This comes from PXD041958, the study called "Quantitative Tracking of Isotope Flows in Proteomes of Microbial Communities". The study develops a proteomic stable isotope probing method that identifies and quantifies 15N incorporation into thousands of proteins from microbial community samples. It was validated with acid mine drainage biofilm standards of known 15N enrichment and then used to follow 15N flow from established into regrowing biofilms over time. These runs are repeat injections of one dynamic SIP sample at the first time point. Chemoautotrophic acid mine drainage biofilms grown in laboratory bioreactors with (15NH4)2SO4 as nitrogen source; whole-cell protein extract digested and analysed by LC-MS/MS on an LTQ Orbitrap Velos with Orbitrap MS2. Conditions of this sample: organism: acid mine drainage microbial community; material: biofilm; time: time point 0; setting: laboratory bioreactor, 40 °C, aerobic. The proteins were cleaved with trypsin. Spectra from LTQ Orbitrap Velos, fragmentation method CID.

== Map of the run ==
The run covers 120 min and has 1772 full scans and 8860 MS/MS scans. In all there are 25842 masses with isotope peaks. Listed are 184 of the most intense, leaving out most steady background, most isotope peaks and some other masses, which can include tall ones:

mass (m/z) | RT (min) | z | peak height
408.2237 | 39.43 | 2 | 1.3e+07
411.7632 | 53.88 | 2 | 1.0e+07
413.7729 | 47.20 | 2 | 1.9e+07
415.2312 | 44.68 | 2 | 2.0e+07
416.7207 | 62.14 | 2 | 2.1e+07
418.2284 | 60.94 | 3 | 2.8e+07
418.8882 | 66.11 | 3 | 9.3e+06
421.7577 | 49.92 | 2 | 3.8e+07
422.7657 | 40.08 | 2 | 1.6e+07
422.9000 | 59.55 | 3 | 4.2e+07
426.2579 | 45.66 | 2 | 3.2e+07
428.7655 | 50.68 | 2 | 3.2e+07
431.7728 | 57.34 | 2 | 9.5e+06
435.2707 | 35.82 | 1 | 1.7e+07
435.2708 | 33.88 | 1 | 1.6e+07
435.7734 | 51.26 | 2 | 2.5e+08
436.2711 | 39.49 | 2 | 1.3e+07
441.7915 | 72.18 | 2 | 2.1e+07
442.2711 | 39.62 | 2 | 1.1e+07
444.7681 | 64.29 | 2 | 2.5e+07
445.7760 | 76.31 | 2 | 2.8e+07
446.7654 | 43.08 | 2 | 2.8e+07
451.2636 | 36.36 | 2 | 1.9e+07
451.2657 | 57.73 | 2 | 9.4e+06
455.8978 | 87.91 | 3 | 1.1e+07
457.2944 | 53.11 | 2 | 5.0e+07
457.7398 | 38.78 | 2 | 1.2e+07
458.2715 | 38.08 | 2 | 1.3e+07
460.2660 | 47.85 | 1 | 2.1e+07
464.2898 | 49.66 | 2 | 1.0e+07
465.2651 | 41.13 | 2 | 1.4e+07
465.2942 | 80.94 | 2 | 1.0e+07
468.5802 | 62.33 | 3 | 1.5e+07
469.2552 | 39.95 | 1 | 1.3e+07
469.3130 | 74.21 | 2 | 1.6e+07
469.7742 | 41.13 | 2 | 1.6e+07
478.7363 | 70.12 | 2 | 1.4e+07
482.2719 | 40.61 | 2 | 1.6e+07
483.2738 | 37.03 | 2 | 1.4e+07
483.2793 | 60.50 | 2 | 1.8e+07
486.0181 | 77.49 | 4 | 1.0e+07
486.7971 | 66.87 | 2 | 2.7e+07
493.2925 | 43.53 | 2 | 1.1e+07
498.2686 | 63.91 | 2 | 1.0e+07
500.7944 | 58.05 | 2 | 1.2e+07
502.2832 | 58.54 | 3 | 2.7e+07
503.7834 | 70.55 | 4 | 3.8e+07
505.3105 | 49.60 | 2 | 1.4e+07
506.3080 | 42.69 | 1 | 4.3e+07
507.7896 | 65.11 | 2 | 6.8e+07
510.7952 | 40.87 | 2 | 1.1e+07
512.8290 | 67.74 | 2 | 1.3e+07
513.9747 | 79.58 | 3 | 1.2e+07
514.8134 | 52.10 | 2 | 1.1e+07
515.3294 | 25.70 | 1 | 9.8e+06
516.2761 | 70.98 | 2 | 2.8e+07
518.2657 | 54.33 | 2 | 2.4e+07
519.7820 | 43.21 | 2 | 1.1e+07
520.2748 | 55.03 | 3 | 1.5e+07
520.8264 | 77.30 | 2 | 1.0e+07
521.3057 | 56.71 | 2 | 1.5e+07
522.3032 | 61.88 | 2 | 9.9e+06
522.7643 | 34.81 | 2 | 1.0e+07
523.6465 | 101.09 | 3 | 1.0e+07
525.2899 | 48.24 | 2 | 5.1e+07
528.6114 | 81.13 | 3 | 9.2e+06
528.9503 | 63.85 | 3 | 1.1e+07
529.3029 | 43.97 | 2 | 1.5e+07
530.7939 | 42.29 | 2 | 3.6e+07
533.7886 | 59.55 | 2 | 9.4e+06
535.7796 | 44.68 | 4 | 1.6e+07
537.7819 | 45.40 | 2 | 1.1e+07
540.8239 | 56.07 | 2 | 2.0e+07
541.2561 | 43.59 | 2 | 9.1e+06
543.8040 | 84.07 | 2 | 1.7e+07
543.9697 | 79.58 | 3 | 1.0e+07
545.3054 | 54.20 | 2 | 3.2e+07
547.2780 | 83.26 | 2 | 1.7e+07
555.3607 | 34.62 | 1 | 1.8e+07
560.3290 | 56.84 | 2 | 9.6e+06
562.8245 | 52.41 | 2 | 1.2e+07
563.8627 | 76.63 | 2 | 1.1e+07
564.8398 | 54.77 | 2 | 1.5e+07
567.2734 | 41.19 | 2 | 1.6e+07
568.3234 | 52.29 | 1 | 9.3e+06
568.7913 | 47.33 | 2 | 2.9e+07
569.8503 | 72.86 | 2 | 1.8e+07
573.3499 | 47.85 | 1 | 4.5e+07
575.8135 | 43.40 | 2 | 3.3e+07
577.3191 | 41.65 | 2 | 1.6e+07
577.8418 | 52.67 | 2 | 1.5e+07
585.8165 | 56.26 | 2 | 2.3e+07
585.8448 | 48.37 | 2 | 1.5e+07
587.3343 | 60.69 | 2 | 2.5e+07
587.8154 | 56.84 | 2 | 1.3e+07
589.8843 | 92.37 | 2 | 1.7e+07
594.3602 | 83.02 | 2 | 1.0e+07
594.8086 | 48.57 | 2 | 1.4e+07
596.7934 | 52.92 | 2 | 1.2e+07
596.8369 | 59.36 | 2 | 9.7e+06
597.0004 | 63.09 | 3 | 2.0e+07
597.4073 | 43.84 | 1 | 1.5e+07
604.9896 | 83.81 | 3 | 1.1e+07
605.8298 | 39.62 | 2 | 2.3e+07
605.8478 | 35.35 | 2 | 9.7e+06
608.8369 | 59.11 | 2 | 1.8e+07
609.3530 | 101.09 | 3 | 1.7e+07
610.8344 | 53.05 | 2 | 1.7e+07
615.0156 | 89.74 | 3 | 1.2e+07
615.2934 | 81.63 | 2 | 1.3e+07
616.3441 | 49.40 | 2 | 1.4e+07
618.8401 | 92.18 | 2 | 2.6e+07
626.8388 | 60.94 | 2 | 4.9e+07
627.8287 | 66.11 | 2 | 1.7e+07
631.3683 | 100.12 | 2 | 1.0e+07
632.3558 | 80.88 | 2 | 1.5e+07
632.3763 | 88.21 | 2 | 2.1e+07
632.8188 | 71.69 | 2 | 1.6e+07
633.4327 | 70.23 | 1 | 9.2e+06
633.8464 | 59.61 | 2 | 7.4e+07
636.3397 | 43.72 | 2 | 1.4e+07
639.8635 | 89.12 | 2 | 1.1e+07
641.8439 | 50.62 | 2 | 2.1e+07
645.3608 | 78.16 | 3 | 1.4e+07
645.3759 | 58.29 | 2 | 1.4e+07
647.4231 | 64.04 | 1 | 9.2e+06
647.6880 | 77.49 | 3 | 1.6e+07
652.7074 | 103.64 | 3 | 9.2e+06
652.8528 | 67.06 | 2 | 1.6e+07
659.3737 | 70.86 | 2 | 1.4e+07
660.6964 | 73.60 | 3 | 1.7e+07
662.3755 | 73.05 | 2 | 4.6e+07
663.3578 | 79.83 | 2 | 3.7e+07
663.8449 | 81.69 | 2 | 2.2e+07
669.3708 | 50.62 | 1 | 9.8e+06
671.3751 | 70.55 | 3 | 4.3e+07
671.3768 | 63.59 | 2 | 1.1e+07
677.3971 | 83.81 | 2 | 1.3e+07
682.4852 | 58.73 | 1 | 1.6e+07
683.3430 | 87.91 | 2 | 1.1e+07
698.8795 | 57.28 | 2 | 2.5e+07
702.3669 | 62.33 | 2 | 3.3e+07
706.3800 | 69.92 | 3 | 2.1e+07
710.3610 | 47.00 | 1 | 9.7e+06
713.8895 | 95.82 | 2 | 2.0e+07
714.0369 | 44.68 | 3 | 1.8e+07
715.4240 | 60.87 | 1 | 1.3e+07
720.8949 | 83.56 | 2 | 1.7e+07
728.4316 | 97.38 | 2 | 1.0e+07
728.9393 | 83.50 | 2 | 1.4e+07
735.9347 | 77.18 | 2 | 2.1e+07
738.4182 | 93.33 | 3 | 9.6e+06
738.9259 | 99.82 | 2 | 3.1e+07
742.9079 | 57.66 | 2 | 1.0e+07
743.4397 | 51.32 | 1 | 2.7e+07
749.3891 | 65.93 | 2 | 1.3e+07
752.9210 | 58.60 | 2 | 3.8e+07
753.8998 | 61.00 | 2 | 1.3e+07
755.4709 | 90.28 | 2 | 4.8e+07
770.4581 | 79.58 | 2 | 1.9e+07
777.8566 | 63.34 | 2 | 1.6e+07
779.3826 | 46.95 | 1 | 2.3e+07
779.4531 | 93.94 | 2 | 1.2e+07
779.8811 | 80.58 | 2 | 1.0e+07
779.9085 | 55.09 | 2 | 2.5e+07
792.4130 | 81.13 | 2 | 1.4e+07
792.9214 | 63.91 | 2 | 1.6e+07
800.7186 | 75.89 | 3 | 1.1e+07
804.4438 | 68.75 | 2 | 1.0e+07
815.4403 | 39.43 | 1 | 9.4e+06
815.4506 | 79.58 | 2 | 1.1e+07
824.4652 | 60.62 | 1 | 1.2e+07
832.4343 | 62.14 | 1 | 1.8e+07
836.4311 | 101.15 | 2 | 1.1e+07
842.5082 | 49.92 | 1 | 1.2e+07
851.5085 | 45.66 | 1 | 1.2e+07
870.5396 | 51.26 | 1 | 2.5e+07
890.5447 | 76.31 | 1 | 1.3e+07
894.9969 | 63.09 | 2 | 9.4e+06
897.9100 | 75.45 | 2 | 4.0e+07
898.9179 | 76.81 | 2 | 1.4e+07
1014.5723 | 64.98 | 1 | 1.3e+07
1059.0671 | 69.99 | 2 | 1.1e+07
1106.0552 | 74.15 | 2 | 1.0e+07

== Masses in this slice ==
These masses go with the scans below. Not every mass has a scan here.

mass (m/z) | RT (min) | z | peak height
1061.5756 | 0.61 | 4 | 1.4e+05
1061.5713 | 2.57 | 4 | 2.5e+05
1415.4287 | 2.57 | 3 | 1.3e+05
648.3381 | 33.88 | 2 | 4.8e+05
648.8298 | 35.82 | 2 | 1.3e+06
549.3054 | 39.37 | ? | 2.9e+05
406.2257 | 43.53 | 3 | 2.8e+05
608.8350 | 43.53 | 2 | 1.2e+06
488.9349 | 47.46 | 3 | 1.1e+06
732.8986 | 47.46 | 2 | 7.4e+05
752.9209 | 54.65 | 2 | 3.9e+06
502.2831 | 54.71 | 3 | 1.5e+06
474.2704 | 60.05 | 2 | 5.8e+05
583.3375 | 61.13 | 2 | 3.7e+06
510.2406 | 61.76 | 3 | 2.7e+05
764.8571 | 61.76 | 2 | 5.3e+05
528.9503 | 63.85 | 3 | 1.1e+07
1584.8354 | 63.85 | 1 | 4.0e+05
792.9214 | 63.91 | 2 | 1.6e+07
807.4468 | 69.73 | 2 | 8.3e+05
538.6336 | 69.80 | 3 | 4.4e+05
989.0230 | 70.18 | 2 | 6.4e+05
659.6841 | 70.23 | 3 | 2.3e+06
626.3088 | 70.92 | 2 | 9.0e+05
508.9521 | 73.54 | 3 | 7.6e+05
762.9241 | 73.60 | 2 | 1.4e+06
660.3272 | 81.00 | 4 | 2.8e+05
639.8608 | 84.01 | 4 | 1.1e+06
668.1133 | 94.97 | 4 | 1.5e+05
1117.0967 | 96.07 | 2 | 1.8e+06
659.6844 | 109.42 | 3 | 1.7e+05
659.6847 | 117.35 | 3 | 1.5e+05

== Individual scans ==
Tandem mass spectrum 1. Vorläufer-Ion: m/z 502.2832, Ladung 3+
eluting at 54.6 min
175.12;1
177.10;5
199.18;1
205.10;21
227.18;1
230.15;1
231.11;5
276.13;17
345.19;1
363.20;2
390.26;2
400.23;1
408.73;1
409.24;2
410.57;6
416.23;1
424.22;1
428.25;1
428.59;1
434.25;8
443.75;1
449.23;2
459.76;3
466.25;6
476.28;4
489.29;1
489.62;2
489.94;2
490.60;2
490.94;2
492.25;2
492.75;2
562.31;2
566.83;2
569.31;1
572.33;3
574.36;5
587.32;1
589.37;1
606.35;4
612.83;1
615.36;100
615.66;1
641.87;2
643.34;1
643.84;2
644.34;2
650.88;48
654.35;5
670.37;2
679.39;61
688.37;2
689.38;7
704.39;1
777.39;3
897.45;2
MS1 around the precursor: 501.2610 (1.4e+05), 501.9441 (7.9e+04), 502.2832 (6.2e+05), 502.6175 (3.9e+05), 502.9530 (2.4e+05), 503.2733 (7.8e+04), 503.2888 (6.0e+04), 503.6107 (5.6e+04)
Peptide call: FGAPTITKDGVTVAK
Confidence in the match: 99%
Assignments: y6 at 574.36 | y7 at 689.38 | y7^2 at 345.19 | y8^2 at 409.24 | y9^2 at 459.76 | y11^2 at 566.83 | y12^2 at 615.36 | y12^3 at 410.57 | y13^2 at 650.88 | y13^3 at 434.25 | y14^2 at 679.39 | b2 at 205.10 | b3 at 276.13 | b6 at 587.32 | b7 at 688.37 | b8^2 at 408.73 | b9^2 at 466.25 | y8-H2O^2 at 400.23 | y12-H2O^2 at 606.35 | y13-H2O^2 at 641.87 | b6-H2O at 569.31 | a2 at 177.10 | int(TK) at 230.15

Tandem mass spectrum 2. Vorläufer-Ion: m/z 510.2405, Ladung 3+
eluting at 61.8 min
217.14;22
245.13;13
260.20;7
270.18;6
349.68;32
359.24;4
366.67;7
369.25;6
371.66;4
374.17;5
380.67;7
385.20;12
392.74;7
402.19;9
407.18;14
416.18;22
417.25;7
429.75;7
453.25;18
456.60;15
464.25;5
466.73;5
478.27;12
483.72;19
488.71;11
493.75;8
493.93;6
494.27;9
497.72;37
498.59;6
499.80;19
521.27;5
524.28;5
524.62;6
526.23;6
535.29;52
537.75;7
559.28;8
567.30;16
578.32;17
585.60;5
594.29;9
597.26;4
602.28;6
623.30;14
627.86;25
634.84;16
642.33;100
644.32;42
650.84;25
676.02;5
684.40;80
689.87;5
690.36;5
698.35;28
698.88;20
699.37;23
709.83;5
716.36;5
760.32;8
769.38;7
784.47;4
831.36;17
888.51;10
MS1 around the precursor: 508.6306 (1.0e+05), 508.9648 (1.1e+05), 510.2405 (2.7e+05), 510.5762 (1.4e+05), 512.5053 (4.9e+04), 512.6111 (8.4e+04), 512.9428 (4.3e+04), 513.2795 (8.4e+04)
Peptide call: SGDHSLYAYGFSPK
Confidence in the match: 90%
Assignments: y4 at 478.27 | y5 at 535.29 | y6 at 698.35 | y6^2 at 349.68 | y7 at 769.38 | y7^2 at 385.20 | y8^2 at 466.73 | b6 at 597.26 | b7 at 760.32 | b7^2 at 380.67 | b8 at 831.36 | b8^2 at 416.18 | b9^2 at 497.72 | b10^2 at 526.23 | b7-H2O^2 at 371.66 | b8-H2O^2 at 407.18 | b9-H2O^2 at 488.71

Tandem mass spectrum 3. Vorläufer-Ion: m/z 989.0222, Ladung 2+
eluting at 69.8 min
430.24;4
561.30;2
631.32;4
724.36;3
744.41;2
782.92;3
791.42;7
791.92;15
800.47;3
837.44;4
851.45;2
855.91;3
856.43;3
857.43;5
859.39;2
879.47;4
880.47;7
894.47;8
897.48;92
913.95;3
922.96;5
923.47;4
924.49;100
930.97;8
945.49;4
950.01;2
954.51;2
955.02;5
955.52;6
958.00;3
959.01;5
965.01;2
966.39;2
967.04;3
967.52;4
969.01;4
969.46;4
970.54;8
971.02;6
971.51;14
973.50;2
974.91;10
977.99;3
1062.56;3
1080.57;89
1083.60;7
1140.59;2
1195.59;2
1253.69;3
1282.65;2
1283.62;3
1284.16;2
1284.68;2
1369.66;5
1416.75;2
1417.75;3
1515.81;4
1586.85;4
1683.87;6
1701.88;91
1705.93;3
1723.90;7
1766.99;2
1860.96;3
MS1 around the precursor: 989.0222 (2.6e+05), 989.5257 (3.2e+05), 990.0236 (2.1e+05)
Peptide call: PRGIALSSDGSVLYVADTR
Confidence in the match: 99%
Assignments: y5 at 561.30 | y6 at 724.36 | y7 at 837.44 | y10 at 1080.57 | y11 at 1195.59 | y12 at 1282.65 | y13 at 1369.66 | y17 at 1723.90 | b9 at 897.48 | b10 at 954.51 | b12 at 1140.59 | b13 at 1253.69 | b14 at 1416.75 | b15 at 1515.81 | b16 at 1586.85 | b17 at 1701.88 | b17^2 at 851.45 | y10-H2O at 1062.56 | b9-H2O at 879.47 | b9-NH3 at 880.47 | b17-H2O at 1683.87 | b14 isotope at 1417.75

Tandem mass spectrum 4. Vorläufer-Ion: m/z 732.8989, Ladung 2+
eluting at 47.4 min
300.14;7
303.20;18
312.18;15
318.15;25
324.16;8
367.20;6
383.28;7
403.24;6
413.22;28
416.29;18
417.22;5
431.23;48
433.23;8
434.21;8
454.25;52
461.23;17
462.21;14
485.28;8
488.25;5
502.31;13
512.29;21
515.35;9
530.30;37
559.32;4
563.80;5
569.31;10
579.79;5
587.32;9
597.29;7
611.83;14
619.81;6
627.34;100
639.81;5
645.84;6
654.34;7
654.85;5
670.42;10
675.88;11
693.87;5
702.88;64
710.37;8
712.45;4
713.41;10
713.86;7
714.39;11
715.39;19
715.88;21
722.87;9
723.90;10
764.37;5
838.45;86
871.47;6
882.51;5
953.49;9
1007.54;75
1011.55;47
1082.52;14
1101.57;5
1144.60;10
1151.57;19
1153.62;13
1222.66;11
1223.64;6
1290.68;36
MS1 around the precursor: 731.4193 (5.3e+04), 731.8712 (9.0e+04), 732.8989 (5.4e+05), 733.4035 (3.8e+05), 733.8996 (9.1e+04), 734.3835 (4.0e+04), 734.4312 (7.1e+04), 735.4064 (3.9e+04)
Peptide call: IIREN(+0.98)LAAEAAHR
Confidence in the match: 99%
Assignments: y2 at 312.18 | y4 at 454.25 | y6 at 654.34 | y8 at 838.45 | y9 at 953.49 | y10 at 1082.52 | y11^2 at 619.81 | b3 at 383.28 | b5 at 627.34 | b8 at 882.51 | b9 at 1011.55 | b11 at 1153.62 | b12 at 1290.68 | b12^2 at 645.84 | precursor-H2O^2 at 723.90

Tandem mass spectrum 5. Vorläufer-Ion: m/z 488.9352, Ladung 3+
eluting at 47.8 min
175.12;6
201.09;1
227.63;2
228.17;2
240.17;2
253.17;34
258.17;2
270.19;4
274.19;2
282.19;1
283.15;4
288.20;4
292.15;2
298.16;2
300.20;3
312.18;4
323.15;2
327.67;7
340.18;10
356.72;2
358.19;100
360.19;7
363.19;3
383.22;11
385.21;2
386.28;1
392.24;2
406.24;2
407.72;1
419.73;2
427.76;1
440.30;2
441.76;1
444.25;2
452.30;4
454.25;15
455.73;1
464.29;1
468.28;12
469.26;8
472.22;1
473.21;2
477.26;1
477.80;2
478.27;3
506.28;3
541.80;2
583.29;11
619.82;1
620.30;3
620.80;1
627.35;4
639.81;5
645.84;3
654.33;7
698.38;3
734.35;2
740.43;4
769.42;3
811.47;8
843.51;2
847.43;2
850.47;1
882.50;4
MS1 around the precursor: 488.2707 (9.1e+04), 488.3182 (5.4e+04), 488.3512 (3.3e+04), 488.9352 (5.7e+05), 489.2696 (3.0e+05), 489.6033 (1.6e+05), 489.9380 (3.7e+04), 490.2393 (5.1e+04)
The same neutral mass as scan 4, at another charge and at about the same time. Recurring here: scan 4's b5, b8, b12^2, y2, y4, y6 and y11^2.
Peptide call: IIREN(+0.98)LAAEAAHR
Confidence in the match: 98%
Assignments: y1 at 175.12 | y2 at 312.18 | y3 at 383.22 | y4 at 454.25 | y4^2 at 227.63 | y5 at 583.29 | y5^2 at 292.15 | y6 at 654.33 | y6^2 at 327.67 | y7^2 at 363.19 | y8^2 at 419.73 | y11^2 at 619.82 | b5 at 627.35 | b6 at 740.43 | b7 at 811.47 | b7^2 at 406.24 | b8 at 882.50 | b8^2 at 441.76 | b9^2 at 506.28 | b10^2 at 541.80 | b12^2 at 645.84 | y5-H2O^2 at 283.15

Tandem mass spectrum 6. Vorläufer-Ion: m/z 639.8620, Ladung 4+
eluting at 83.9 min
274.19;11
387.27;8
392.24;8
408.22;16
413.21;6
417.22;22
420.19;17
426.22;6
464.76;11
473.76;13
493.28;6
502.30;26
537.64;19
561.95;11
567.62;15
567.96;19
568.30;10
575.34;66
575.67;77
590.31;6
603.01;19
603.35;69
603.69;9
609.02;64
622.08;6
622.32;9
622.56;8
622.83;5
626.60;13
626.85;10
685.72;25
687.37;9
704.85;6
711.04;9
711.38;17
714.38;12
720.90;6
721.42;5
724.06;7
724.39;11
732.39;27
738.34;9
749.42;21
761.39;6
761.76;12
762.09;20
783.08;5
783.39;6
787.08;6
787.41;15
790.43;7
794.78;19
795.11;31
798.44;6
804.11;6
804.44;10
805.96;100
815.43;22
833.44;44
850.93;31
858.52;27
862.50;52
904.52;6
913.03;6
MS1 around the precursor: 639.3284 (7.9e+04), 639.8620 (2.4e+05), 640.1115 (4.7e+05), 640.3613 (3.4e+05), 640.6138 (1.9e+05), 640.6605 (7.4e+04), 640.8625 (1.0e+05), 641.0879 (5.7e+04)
Peptide call: KVGSLLVNQ(+0.98)GDKTVGIITETDIVR
Confidence in the match: 50%
Close rivals: KVGSLLVN(+0.98)QGDKTVGIITETDIVR (30%)
Assignments, taking the likeliest candidate: y2 at 274.19 | y3 at 387.27 | y4 at 502.30 | y5 at 603.35 | y6 at 732.39 | y7 at 833.44 | y7^2 at 417.22 | y8^2 at 473.76 | b14^2 at 720.90 | b15^2 at 749.42 | b16^2 at 805.96 | b16^3 at 537.64 | b17^2 at 862.50 | b17^3 at 575.34 | b18^2 at 913.03 | b18^3 at 609.02 | b20^3 at 685.72 | b21^3 at 724.06 | b22^3 at 761.76 | b23^3 at 794.78 | y6-H2O at 714.38 | y7-H2O at 815.43 | y7-H2O^2 at 408.22 | y8-H2O^2 at 464.76 | b18-NH3^2 at 904.52 | b17^3 isotope at 575.67 | b21^3 isotope at 724.39 | b22^3 isotope at 762.09 | b23^3 isotope at 795.11

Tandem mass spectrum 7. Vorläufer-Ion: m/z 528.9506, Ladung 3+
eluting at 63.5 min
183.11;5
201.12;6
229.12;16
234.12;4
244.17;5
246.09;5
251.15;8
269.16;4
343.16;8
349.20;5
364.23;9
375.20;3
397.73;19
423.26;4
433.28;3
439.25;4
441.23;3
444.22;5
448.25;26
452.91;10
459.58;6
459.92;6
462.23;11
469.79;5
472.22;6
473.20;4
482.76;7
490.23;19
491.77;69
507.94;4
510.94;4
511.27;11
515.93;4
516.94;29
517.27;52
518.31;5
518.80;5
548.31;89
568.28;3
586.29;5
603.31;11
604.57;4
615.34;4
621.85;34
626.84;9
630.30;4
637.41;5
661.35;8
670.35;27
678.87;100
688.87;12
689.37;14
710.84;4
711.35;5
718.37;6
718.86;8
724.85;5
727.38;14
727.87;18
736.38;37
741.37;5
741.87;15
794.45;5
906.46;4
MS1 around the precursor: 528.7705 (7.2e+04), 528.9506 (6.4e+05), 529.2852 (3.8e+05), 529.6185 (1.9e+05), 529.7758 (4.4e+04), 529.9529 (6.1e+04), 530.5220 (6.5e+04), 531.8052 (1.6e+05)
Peptide call: LDNFISTPHIGAATK
Confidence in the match: 99%
Assignments: y7^2 at 349.20 | y8 at 794.45 | y8^2 at 397.73 | y9^2 at 448.25 | y10^2 at 491.77 | y11^2 at 548.31 | y12^2 at 621.85 | y13^2 at 678.87 | y13^3 at 452.91 | y14^2 at 736.38 | b2 at 229.12 | b3 at 343.16 | b4 at 490.23 | b5 at 603.31 | y9-H2O^2 at 439.25 | y10-H2O^2 at 482.76 | y13-NH3^2 at 670.35 | y14-H2O^2 at 727.38 | y14-NH3^2 at 727.87 | b4-H2O at 472.22 | b4-NH3 at 473.20 | b5-NH3 at 586.29 | a2 at 201.12 | a4 at 462.23 | int(HI) at 251.15 | int(NFI) at 375.20

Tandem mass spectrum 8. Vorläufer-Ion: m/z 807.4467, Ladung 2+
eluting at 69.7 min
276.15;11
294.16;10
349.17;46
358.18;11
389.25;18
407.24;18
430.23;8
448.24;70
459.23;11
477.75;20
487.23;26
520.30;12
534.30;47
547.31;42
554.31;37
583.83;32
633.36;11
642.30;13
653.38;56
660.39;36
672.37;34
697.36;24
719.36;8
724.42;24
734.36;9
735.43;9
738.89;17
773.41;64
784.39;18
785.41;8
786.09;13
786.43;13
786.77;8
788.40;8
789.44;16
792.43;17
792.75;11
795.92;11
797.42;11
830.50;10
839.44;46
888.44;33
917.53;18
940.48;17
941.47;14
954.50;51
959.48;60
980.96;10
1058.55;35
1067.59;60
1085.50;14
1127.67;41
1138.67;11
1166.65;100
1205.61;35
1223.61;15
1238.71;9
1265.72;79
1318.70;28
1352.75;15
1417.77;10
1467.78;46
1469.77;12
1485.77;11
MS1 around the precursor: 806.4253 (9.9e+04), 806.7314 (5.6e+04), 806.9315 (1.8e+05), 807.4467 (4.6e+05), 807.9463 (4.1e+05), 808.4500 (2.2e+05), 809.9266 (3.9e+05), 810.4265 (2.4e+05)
Peptide call: SGGREPLSGILVVSDK
Confidence in the match: 99%
Assignments: y3 at 349.17 | y4 at 448.24 | y5 at 547.31 | y6 at 660.39 | y8 at 830.50 | y9 at 917.53 | y11 at 1127.67 | y14^2 at 735.43 | b4 at 358.18 | b5 at 487.23 | b7 at 697.36 | b8 at 784.39 | b10 at 954.50 | b10^2 at 477.75 | b11 at 1067.59 | b11^2 at 534.30 | b12 at 1166.65 | b12^2 at 583.83 | b13 at 1265.72 | b13^2 at 633.36 | b14 at 1352.75 | b15 at 1467.78 | y4-H2O at 430.23 | y8-NH3^2 at 407.24 | a5 at 459.23

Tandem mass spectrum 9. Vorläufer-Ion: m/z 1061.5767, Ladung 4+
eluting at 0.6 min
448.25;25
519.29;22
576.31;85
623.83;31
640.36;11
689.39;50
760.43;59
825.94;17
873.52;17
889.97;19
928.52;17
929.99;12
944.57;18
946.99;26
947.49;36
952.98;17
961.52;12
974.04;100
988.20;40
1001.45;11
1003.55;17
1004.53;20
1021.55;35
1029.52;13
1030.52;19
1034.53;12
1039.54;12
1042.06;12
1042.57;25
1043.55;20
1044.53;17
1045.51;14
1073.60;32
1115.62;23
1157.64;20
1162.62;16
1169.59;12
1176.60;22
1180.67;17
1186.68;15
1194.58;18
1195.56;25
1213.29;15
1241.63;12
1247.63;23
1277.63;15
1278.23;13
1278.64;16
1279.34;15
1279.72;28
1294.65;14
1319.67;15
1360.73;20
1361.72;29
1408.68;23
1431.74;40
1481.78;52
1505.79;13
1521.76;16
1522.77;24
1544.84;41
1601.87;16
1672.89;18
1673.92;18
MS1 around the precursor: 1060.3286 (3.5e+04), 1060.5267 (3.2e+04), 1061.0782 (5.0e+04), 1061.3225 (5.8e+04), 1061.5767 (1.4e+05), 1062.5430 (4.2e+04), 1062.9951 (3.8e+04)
Peptide call: IVSLDDLPVEVVPEPIMIYLINQDQPGVVGSVGTVLGTHK with an M+2 precursor
Confidence in the match: 60%
Assignments: y17^2 at 825.94 | y18^2 at 889.97 | y19^2 at 946.99 | y20^2 at 1003.55 | y28^2 at 1481.78 | y28^3 at 988.20 | y33^3 at 1162.62 | b11 at 1180.67 | b12 at 1279.72 | b14 at 1505.79 | y11-H2O^2 at 519.29 | y19^2 isotope at 947.49

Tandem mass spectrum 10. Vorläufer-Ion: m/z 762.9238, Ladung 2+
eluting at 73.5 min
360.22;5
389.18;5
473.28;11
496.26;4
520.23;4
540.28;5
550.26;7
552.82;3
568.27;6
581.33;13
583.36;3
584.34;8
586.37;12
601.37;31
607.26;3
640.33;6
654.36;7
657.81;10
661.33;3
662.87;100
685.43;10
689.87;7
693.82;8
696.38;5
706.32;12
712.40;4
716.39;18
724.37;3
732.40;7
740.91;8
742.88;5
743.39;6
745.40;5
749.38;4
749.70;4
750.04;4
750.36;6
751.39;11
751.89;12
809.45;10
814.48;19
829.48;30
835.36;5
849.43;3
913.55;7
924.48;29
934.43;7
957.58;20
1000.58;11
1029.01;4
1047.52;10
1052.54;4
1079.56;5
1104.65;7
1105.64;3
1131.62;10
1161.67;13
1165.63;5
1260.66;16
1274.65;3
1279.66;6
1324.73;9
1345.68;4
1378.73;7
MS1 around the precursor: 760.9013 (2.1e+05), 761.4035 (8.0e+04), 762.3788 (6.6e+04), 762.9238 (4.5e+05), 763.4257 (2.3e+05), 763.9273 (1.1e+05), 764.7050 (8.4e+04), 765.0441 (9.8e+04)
Peptide call: TVYGFKLDQLNVK
Confidence in the match: 99%
Assignments: y3 at 360.22 | y5 at 601.37 | y6 at 716.39 | y7 at 829.48 | y8 at 957.58 | y9 at 1104.65 | y9^2 at 552.82 | y10 at 1161.67 | y10^2 at 581.33 | y11 at 1324.73 | y11^2 at 662.87 | y12^2 at 712.40 | b5 at 568.27 | b6 at 696.38 | b7 at 809.45 | b8 at 924.48 | b9 at 1052.54 | b10 at 1165.63 | b11 at 1279.66 | b11^2 at 640.33 | b12 at 1378.73 | b12^2 at 689.87 | y5-NH3 at 584.34 | y11-NH3^2 at 654.36 | b5-H2O at 550.26 | a5 at 540.28 | int(YGFK) at 496.26

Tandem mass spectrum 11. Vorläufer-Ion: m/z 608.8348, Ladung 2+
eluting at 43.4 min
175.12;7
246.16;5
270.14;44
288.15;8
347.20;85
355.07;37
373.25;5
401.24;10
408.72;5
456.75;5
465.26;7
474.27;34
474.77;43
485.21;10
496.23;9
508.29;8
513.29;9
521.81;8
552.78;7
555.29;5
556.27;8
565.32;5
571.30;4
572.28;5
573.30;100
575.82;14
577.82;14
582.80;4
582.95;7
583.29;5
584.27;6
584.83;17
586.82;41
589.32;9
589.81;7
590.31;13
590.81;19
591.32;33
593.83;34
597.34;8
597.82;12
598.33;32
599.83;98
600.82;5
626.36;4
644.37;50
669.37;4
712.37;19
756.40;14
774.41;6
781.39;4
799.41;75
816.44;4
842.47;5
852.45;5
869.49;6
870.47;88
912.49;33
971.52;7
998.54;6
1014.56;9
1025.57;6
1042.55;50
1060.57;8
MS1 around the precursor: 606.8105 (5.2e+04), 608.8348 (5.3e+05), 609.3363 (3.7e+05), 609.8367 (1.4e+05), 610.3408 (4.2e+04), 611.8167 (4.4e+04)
Peptide call: SSLLSRPETAR
Confidence in the match: 99%
Assignments: y1 at 175.12 | y2 at 246.16 | y3 at 347.20 | y5 at 573.30 | y7^2 at 408.72 | y8^2 at 465.26 | y9^2 at 521.81 | y10^2 at 565.32 | b3 at 288.15 | b4 at 401.24 | b6 at 644.37 | b8 at 870.47 | b9 at 971.52 | b10 at 1042.55 | y5-H2O at 555.29 | y5-NH3 at 556.27 | y6-NH3 at 712.37 | y7-NH3 at 799.41 | y8-NH3 at 912.49 | y8-NH3^2 at 456.75 | y9-NH3 at 1025.57 | y9-NH3^2 at 513.29 | b3-H2O at 270.14 | b6-H2O at 626.36 | b8-H2O at 852.45 | a4 at 373.25 | a8 at 842.47 | a10 at 1014.56 | precursor-H2O^2 at 599.83

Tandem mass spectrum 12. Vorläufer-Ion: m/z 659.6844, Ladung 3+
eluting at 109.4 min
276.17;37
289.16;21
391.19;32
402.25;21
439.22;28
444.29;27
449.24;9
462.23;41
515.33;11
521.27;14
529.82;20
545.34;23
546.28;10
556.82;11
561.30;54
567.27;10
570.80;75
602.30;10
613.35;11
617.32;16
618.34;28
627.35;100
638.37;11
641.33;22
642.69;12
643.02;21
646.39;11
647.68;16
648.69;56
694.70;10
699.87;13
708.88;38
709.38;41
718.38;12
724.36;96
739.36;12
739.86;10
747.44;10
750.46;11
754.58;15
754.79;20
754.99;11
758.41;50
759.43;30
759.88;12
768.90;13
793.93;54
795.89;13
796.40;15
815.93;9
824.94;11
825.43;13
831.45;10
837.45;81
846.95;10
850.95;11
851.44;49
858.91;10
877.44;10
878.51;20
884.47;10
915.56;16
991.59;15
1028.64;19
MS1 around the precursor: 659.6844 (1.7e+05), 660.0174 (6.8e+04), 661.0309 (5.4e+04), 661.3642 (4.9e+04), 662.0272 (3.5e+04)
Same neutral mass as scan 3, in a different charge state, but 40 min later. Recurring here: that scan's b17^2, y5, y6 and y7.
Peptide call: PRGIALSSDGSVLYVADTR
Confidence in the match: 90%
Assignments: y2 at 276.17 | y3 at 391.19 | y4 at 462.23 | y5 at 561.30 | y6 at 724.36 | y7 at 837.45 | b11^2 at 521.27 | b12^2 at 570.80 | b13^2 at 627.35 | b14^2 at 708.88 | b15^2 at 758.41 | b16^2 at 793.93 | b17^2 at 851.44 | y16-H2O^2 at 824.94 | y16-NH3^2 at 825.43 | b13-H2O^2 at 618.34 | b14-H2O^2 at 699.87 | b14^2 isotope at 709.38

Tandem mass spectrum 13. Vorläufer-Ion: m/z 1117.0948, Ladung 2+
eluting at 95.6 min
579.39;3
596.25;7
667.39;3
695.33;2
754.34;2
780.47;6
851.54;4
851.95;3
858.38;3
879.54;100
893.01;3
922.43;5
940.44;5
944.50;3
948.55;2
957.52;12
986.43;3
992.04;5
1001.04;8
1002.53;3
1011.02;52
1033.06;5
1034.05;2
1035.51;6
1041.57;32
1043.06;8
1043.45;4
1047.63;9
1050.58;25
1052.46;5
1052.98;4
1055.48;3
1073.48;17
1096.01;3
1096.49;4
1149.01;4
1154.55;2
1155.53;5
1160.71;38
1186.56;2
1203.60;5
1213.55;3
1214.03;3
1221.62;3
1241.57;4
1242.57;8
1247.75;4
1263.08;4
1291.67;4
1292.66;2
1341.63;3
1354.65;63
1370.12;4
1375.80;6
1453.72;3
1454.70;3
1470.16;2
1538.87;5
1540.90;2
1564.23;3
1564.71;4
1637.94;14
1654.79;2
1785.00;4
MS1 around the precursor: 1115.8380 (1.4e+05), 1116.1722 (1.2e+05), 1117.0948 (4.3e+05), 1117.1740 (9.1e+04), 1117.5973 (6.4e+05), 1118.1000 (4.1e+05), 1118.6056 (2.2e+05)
Peptide call: VLPLRSNVPAISQYVFESVD
Confidence in the match: 99%
Assignments: y5 at 596.25 | y6 at 695.33 | y7 at 858.38 | y9 at 1073.48 | y10 at 1186.56 | y12 at 1354.65 | y13 at 1453.72 | y15 at 1654.79 | y18^2 at 1011.02 | b5 at 579.39 | b7 at 780.47 | b8 at 879.54 | b10 at 1047.63 | b11 at 1160.71 | b12 at 1247.75 | b13 at 1375.80 | b14 at 1538.87 | b15 at 1637.94 | b16 at 1785.00 | b16^2 at 893.01 | b17^2 at 957.52 | b18^2 at 1001.04 | b19^2 at 1050.58 | b18-H2O^2 at 992.04 | b19-H2O^2 at 1041.57 | a8 at 851.54 | int(PLRSNV) at 667.39

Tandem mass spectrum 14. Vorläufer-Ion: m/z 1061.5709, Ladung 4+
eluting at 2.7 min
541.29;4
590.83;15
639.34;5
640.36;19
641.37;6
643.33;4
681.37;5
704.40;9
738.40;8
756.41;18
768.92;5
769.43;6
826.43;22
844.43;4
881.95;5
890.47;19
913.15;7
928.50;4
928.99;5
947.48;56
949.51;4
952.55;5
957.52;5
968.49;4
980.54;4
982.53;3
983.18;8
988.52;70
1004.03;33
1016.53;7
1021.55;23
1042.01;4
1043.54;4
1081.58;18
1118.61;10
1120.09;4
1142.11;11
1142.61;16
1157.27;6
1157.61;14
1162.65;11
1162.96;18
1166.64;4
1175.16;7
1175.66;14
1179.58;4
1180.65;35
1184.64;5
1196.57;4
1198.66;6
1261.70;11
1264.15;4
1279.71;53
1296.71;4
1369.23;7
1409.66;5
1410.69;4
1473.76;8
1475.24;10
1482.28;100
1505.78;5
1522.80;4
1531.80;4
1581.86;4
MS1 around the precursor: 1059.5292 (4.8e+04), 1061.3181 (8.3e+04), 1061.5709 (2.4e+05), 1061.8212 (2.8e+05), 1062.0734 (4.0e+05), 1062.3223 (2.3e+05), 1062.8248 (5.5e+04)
Peptide call: IVSLDDLPVEVVPEPIMIYLINQDQ(+0.98)PGVVGSVGTVLGTHK with an M+1 precursor
Confidence in the match: 90%
Assignments: y15^2 at 704.40 | y16^2 at 768.92 | y17^2 at 826.43 | y18^2 at 890.47 | y19^2 at 947.48 | y20^2 at 1004.03 | y22^2 at 1142.11 | y23^2 at 1198.66 | y24^2 at 1264.15 | y26^2 at 1369.23 | y26^3 at 913.15 | y28^2 at 1482.28 | y28^3 at 988.52 | y29^2 at 1531.80 | y29^3 at 1021.55 | y33^3 at 1162.96 | b6 at 643.33 | b7 at 756.41 | b9 at 952.55 | b10 at 1081.58 | b11 at 1180.65 | b12 at 1279.71 | y10-H2O at 980.54 | y18-NH3^2 at 881.95 | y28-NH3^2 at 1473.76 | y29-H2O^2 at 1522.80 | b7-H2O at 738.40 | b11-H2O at 1162.65 | b12-H2O at 1261.70 | y16^2 isotope at 769.43 | y22^2 isotope at 1142.61

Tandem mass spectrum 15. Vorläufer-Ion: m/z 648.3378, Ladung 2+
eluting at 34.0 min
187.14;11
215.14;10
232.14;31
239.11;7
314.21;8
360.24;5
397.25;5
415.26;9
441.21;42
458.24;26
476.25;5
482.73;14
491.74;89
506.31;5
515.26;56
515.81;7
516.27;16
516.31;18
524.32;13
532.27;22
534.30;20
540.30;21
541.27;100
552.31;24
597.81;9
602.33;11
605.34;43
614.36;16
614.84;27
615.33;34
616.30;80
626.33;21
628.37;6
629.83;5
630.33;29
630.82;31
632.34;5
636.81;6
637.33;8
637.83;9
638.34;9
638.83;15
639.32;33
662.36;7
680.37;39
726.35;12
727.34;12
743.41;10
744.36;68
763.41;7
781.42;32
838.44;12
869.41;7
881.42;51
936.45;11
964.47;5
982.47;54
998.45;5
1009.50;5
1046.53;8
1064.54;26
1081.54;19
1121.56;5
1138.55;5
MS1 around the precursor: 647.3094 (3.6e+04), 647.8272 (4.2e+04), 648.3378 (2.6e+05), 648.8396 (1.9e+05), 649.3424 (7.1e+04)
Peptide call: TLVTHQTGPEGR
Confidence in the match: 99%
Assignments: y2 at 232.14 | y4 at 458.24 | y5 at 515.26 | y6 at 616.30 | y7 at 744.36 | y8 at 881.42 | y8^2 at 441.21 | y9 at 982.47 | y9^2 at 491.74 | y10 at 1081.54 | y10^2 at 541.27 | y11^2 at 597.81 | b2 at 215.14 | b3 at 314.21 | b4 at 415.26 | b5 at 552.31 | b6 at 680.37 | b7 at 781.42 | b8 at 838.44 | b10 at 1064.54 | b11 at 1121.56 | y7-H2O at 726.35 | y7-NH3 at 727.34 | y9-H2O^2 at 482.73 | y10-H2O^2 at 532.27 | b4-H2O at 397.25 | b5-H2O at 534.30 | b6-H2O at 662.36 | b7-H2O at 763.41 | b10-H2O at 1046.53 | a2 at 187.14 | a5 at 524.32 | int(TH) at 239.11

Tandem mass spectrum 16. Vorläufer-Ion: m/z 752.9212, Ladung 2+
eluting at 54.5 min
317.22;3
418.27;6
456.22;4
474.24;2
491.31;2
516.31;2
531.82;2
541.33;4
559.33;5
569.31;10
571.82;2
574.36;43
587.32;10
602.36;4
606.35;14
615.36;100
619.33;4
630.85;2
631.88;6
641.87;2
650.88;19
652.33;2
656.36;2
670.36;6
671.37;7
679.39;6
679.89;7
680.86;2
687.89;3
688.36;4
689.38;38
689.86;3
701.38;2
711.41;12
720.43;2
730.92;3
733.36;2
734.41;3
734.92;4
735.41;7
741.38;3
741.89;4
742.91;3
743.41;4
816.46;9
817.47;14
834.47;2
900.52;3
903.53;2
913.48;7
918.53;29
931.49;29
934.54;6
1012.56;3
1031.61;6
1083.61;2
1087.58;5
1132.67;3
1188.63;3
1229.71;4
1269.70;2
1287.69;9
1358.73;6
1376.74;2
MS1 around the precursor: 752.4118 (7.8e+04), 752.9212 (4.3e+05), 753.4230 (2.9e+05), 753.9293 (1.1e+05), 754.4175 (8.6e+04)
The same neutral mass as scan 1, in a different charge state and at about the same time. The peaks in common include that scan's b6, b7, y6, y7, y12^2, y13^2 and y14^2.
Peptide call: FGAPTITKDGVTVAK
Confidence in the match: 99%
Assignments: y3 at 317.22 | y4 at 418.27 | y6 at 574.36 | y7 at 689.38 | y8 at 817.47 | y9 at 918.53 | y10 at 1031.61 | y10^2 at 516.31 | y11 at 1132.67 | y12 at 1229.71 | y12^2 at 615.36 | y13^2 at 650.88 | y14^2 at 679.39 | b5 at 474.24 | b6 at 587.32 | b7 at 688.36 | b8 at 816.46 | b9 at 931.49 | b11 at 1087.58 | b12 at 1188.63 | b13 at 1287.69 | b14 at 1358.73 | y7-H2O at 671.37 | y9-H2O at 900.52 | y12-H2O^2 at 606.35 | y13-H2O^2 at 641.87 | b5-H2O at 456.22 | b6-H2O at 569.31 | b7-H2O at 670.36 | b9-H2O at 913.48 | a6 at 559.33 | int(PTITK) at 541.33 | int(PTITKD) at 656.36 | y14^2 isotope at 679.89

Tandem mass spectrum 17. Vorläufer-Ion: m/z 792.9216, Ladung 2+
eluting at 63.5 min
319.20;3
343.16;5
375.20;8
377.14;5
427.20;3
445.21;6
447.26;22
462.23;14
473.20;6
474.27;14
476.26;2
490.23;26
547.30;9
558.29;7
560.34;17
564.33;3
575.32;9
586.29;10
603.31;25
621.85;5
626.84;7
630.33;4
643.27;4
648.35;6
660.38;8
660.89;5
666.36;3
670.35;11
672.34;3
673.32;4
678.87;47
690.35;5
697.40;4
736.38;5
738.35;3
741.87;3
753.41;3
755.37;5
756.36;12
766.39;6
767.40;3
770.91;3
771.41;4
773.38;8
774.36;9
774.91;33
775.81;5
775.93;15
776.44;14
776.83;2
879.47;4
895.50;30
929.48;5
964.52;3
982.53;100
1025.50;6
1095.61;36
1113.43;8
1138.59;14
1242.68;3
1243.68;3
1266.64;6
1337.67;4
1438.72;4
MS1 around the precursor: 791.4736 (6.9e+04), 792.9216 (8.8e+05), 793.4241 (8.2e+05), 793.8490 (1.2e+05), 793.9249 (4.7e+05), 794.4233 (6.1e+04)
Same neutral mass as scan 7, at another charge and at about the same time. The peaks in common include that scan's b3, b4, b5, y12^2, y13^2 and y14^2.
Peptide call: LDNFISTPHIGAATK
Confidence in the match: 99%
Assignments: y3 at 319.20 | y5 at 447.26 | y6 at 560.34 | y7 at 697.40 | y9 at 895.50 | y10 at 982.53 | y11 at 1095.61 | y12 at 1242.68 | y12^2 at 621.85 | y13^2 at 678.87 | y14^2 at 736.38 | b3 at 343.16 | b4 at 490.23 | b5 at 603.31 | b6 at 690.35 | b9 at 1025.50 | b10 at 1138.59 | b12 at 1266.64 | b13 at 1337.67 | b14 at 1438.72 | y8-H2O at 776.44 | y10-H2O at 964.52 | y13-NH3^2 at 670.35 | b4-NH3 at 473.20 | b5-NH3 at 586.29 | b6-H2O at 672.34 | b6-NH3 at 673.32 | b7-H2O at 773.38 | b7-NH3 at 774.36 | a4 at 462.23 | a5 at 575.32 | int(NFI) at 375.20 | int(DNF) at 377.14 | int(PHIGA) at 476.26 | int(PHIGAA) at 547.30 | y12 isotope at 1243.68

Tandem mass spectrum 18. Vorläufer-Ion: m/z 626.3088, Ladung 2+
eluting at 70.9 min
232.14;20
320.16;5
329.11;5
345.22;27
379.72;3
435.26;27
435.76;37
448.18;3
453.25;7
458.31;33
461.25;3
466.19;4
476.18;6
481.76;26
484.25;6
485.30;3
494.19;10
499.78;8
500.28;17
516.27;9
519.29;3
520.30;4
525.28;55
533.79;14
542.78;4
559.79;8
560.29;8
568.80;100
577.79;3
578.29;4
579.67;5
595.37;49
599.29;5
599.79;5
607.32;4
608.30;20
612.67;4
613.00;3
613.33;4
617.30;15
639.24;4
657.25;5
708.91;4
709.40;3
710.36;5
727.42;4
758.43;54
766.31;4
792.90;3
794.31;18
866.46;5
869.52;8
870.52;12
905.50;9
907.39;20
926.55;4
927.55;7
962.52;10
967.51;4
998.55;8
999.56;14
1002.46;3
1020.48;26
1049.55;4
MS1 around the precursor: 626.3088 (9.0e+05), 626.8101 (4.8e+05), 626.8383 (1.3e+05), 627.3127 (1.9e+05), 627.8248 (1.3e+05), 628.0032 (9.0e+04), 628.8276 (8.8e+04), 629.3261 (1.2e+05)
Peptide call: DSSGFYHLIGR
Confidence in the match: 99%
Assignments: y2 at 232.14 | y3 at 345.22 | y4 at 458.31 | y5 at 595.37 | y6 at 758.43 | y6^2 at 379.72 | y7 at 905.50 | y7^2 at 453.25 | y8 at 962.52 | y8^2 at 481.76 | y9 at 1049.55 | y9^2 at 525.28 | y10^2 at 568.80 | b5 at 494.19 | b6 at 657.25 | b7 at 794.31 | b8 at 907.39 | b9 at 1020.48 | y9-H2O^2 at 516.27 | y10-H2O^2 at 559.79 | b4-H2O at 329.11 | b5-H2O at 476.18 | b6-H2O at 639.24 | b9-H2O at 1002.46 | a5 at 466.19 | precursor-H2O^2 at 617.30 | y10-H2O^2 isotope at 560.29

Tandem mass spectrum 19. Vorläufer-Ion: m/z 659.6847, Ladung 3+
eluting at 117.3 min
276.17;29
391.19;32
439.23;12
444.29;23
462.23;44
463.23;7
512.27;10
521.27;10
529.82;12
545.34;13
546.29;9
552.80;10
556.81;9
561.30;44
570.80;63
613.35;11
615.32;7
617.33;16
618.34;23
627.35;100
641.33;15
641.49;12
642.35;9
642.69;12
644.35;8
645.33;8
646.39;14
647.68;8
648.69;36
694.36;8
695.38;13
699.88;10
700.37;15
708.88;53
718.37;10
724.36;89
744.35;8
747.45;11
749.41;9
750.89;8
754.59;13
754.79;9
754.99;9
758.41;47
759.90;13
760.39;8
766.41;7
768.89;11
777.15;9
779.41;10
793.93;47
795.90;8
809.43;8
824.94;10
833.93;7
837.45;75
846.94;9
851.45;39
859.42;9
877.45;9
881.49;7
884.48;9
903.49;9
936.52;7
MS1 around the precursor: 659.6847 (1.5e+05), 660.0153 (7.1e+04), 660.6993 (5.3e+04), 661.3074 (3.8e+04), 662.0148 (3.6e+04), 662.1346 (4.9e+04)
Same precursor as scan 12, but 8 min later. Recurring here: scan 12's b16^2, b17^2, y2, y3, y4, y5, y6 and y7.
Peptide call: PRGIALSSDGSVLYVADTR
Confidence in the match: 90%
Assignments: y2 at 276.17 | y3 at 391.19 | y4 at 462.23 | y5 at 561.30 | y6 at 724.36 | y7 at 837.45 | y8 at 936.52 | y16^2 at 833.93 | b11^2 at 521.27 | b12^2 at 570.80 | b13^2 at 627.35 | b14^2 at 708.88 | b15^2 at 758.41 | b16^2 at 793.93 | b17^2 at 851.45 | y16-H2O^2 at 824.94 | b11-H2O^2 at 512.27 | b13-H2O^2 at 618.34 | b14-H2O^2 at 699.88 | b14-NH3^2 at 700.37 | b15-H2O^2 at 749.41

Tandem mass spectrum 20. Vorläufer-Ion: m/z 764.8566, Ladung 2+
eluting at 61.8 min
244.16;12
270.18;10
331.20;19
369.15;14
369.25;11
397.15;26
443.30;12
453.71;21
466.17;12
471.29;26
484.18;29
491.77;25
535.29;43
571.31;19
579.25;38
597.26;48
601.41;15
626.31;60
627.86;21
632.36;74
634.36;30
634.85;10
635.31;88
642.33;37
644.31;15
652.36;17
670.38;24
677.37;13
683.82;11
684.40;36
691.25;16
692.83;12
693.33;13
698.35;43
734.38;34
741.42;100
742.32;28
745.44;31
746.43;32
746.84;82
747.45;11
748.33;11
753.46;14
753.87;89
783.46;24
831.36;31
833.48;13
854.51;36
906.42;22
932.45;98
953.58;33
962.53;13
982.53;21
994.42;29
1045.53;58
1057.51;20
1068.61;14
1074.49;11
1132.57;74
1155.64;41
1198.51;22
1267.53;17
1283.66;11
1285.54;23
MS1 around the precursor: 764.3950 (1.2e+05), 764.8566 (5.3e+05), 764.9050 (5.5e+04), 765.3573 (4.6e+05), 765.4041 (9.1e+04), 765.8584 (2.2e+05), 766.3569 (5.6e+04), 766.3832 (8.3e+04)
The same neutral mass as scan 2, at another charge and at about the same time. The peaks in common include scan 2's b6, b8, y5 and y6.
Peptide call: SGDHSLYAYGFSPK
Confidence in the match: 99%
Assignments: y2 at 244.16 | y3 at 331.20 | y5 at 535.29 | y6 at 698.35 | y8 at 932.45 | y9 at 1045.53 | y10 at 1132.57 | y11^2 at 635.31 | y12^2 at 692.83 | b4 at 397.15 | b5 at 484.18 | b6 at 597.26 | b8 at 831.36 | b9 at 994.42 | b11 at 1198.51 | b12 at 1285.54 | y11-H2O^2 at 626.31 | y12-H2O^2 at 683.82 | b5-H2O at 466.17 | b6-H2O at 579.25 | b7-H2O at 742.32 | b12-H2O at 1267.53 | a4 at 369.15 | y12^2 isotope at 693.33

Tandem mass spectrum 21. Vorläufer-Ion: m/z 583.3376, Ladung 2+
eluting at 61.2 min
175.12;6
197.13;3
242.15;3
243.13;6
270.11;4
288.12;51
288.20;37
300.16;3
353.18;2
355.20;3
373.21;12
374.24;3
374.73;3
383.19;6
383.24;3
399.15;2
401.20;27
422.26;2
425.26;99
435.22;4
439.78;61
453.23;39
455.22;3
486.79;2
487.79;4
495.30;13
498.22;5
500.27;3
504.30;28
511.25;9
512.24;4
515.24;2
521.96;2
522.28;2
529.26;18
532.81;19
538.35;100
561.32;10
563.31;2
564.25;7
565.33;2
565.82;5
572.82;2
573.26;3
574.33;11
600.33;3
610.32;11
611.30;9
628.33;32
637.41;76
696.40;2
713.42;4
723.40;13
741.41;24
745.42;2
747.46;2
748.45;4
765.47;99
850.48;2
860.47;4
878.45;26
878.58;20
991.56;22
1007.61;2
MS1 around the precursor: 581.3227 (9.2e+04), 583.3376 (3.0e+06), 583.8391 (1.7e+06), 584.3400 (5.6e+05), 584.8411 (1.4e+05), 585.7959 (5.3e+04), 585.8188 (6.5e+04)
Peptide call: TGEIQVLHLR
Confidence in the match: 99%
Assignments: y1 at 175.12 | y2 at 288.20 | y3 at 425.26 | y4 at 538.35 | y5 at 637.41 | y6 at 765.47 | y6^2 at 383.24 | y7^2 at 439.78 | y8^2 at 504.30 | y9^2 at 532.81 | b3 at 288.12 | b4 at 401.20 | b5 at 529.26 | b6 at 628.33 | b7 at 741.41 | b9 at 991.56 | y6-NH3 at 748.45 | y6-NH3^2 at 374.73 | y8-H2O^2 at 495.30 | b3-H2O at 270.11 | b4-H2O at 383.19 | b5-H2O at 511.25 | b5-NH3 at 512.24 | b6-H2O at 610.32 | b6-NH3 at 611.30 | b7-H2O at 723.40 | b8-H2O at 860.47 | a4 at 373.21 | a6 at 600.33 | a7 at 713.42 | precursor-H2O^2 at 574.33 | int(IQ) at 242.15 | int(EI) at 243.13 | int(GEI) at 300.16

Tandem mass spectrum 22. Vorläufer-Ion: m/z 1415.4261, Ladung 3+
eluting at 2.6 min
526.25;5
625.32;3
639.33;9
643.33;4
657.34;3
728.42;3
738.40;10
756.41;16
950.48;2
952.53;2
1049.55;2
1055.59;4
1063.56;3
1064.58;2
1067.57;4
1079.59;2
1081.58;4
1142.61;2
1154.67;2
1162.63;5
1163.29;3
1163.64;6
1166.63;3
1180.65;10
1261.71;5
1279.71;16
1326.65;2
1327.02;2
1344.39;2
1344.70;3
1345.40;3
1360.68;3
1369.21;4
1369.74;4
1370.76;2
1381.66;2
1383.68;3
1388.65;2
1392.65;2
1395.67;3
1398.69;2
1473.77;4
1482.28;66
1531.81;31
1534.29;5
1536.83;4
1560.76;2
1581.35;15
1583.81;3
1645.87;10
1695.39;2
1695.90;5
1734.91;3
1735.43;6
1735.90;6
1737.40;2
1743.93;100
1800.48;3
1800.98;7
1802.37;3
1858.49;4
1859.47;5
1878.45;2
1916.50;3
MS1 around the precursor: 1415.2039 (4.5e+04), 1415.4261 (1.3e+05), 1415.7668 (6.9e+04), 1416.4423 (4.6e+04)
Peptide call: IVSLDDLPVEVVPEPIMIYLINQDQ(+0.98)PGVVGSVGTVLGTHK with an M+2 precursor
Confidence in the match: 60%
Close rivals: IVSLDDLPVEVVPEPIMIYLIN(+0.98)QDQPGVVGSVGTVLGTHK with an M+2 precursor (25%); IVSLDDLPVEVVPEPIMIYLINQ(+0.98)DQPGVVGSVGTVLGTHK with an M+2 precursor (5%)
Assignments, taking the likeliest candidate: y11 at 1055.59 | y16 at 1536.83 | y26^2 at 1369.21 | y28^2 at 1482.28 | y29^2 at 1531.81 | y30^2 at 1581.35 | y31^2 at 1645.87 | y32^2 at 1695.39 | y33^2 at 1743.93 | y34^2 at 1800.48 | b6 at 643.33 | b7 at 756.41 | b9 at 952.53 | b10 at 1081.58 | b11 at 1180.65 | b12 at 1279.71 | y28-NH3^2 at 1473.77 | y33-H2O^2 at 1734.91 | y33-NH3^2 at 1735.43 | b6-H2O at 625.32 | b7-H2O at 738.40 | b10-H2O at 1063.56 | b11-H2O at 1162.63 | b12-H2O at 1261.71 | a7 at 728.42 | b11-H2O isotope at 1163.64 | y32^2 isotope at 1695.90 | y34^2 isotope at 1800.98

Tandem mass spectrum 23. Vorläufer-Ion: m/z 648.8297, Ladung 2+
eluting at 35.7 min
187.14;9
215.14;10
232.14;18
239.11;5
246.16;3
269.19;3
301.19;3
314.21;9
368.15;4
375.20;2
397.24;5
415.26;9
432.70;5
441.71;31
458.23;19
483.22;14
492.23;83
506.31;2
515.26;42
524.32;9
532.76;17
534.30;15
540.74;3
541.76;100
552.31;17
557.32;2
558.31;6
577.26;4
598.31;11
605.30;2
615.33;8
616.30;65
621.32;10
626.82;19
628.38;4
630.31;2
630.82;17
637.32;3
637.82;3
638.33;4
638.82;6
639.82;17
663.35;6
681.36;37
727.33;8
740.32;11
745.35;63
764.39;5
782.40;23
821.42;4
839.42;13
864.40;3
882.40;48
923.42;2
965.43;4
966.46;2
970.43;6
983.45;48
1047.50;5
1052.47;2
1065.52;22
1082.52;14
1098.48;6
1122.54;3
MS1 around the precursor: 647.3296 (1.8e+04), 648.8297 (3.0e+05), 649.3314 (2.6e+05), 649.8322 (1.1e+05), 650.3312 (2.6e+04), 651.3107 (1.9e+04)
Against scan 15, this peptide measures about 0.98 Da heavier. Recurring here: that scan's b2, b3, b4, b5, y2, y4, y5 and y6. Shifted by that mass: that scan's b6 to 681.36, b7 to 782.40, b8 to 839.42, b10 to 1065.52, b11 to 1122.54.
Peptide call: TLVTHQ(+0.98)TGPEGR
Confidence in the match: 99%
Assignments: y2 at 232.14 | y4 at 458.23 | y5 at 515.26 | y6 at 616.30 | y7 at 745.35 | y8 at 882.40 | y8^2 at 441.71 | y9 at 983.45 | y9^2 at 492.23 | y10 at 1082.52 | y10^2 at 541.76 | y11^2 at 598.31 | b2 at 215.14 | b3 at 314.21 | b4 at 415.26 | b5 at 552.31 | b6 at 681.36 | b7 at 782.40 | b8 at 839.42 | b10 at 1065.52 | b11 at 1122.54 | y7-H2O at 727.33 | y8-H2O at 864.40 | y8-H2O^2 at 432.70 | y9-H2O at 965.43 | y9-H2O^2 at 483.22 | y10-H2O^2 at 532.76 | b4-H2O at 397.24 | b5-H2O at 534.30 | b6-H2O at 663.35 | b7-H2O at 764.39 | b8-H2O at 821.42 | b10-H2O at 1047.50 | a2 at 187.14 | a5 at 524.32 | precursor-H2O^2 at 639.82 | int(TH) at 239.11 | int(THQ(+0.98)) at 368.15

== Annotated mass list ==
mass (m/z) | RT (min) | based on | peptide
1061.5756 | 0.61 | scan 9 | IVSLDDLPVEVVPEPIMIYLINQDQPGVVGSVGTVLGTHK with an M+2 precursor (uncertain)
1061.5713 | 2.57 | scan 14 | IVSLDDLPVEVVPEPIMIYLINQDQ(+0.98)PGVVGSVGTVLGTHK with an M+1 precursor
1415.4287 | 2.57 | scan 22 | IVSLDDLPVEVVPEPIMIYLINQDQ(+0.98)PGVVGSVGTVLGTHK with an M+2 precursor (uncertain)
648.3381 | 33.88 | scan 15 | TLVTHQTGPEGR
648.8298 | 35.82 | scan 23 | TLVTHQ(+0.98)TGPEGR
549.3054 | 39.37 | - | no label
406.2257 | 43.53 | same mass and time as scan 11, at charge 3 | SSLLSRPETAR
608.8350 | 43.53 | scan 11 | SSLLSRPETAR
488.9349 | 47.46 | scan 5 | IIREN(+0.98)LAAEAAHR
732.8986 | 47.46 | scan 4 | IIREN(+0.98)LAAEAAHR
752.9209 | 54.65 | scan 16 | FGAPTITKDGVTVAK
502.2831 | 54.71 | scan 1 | FGAPTITKDGVTVAK
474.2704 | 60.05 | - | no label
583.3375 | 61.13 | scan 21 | TGEIQVLHLR
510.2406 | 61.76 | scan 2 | SGDHSLYAYGFSPK
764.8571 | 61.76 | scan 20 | SGDHSLYAYGFSPK
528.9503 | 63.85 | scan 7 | LDNFISTPHIGAATK
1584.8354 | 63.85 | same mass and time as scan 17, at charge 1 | LDNFISTPHIGAATK
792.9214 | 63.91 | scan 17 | LDNFISTPHIGAATK
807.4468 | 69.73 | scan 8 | SGGREPLSGILVVSDK
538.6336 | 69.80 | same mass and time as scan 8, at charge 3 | SGGREPLSGILVVSDK
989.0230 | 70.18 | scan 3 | PRGIALSSDGSVLYVADTR
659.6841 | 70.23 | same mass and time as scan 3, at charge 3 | PRGIALSSDGSVLYVADTR
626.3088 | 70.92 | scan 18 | DSSGFYHLIGR
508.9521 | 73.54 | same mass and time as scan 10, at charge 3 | TVYGFKLDQLNVK
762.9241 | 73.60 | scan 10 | TVYGFKLDQLNVK
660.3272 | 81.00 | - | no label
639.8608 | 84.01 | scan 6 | KVGSLLVNQ(+0.98)GDKTVGIITETDIVR (site uncertain)
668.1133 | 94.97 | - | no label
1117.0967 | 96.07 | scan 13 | VLPLRSNVPAISQYVFESVD
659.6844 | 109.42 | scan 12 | PRGIALSSDGSVLYVADTR
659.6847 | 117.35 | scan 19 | PRGIALSSDGSVLYVADTR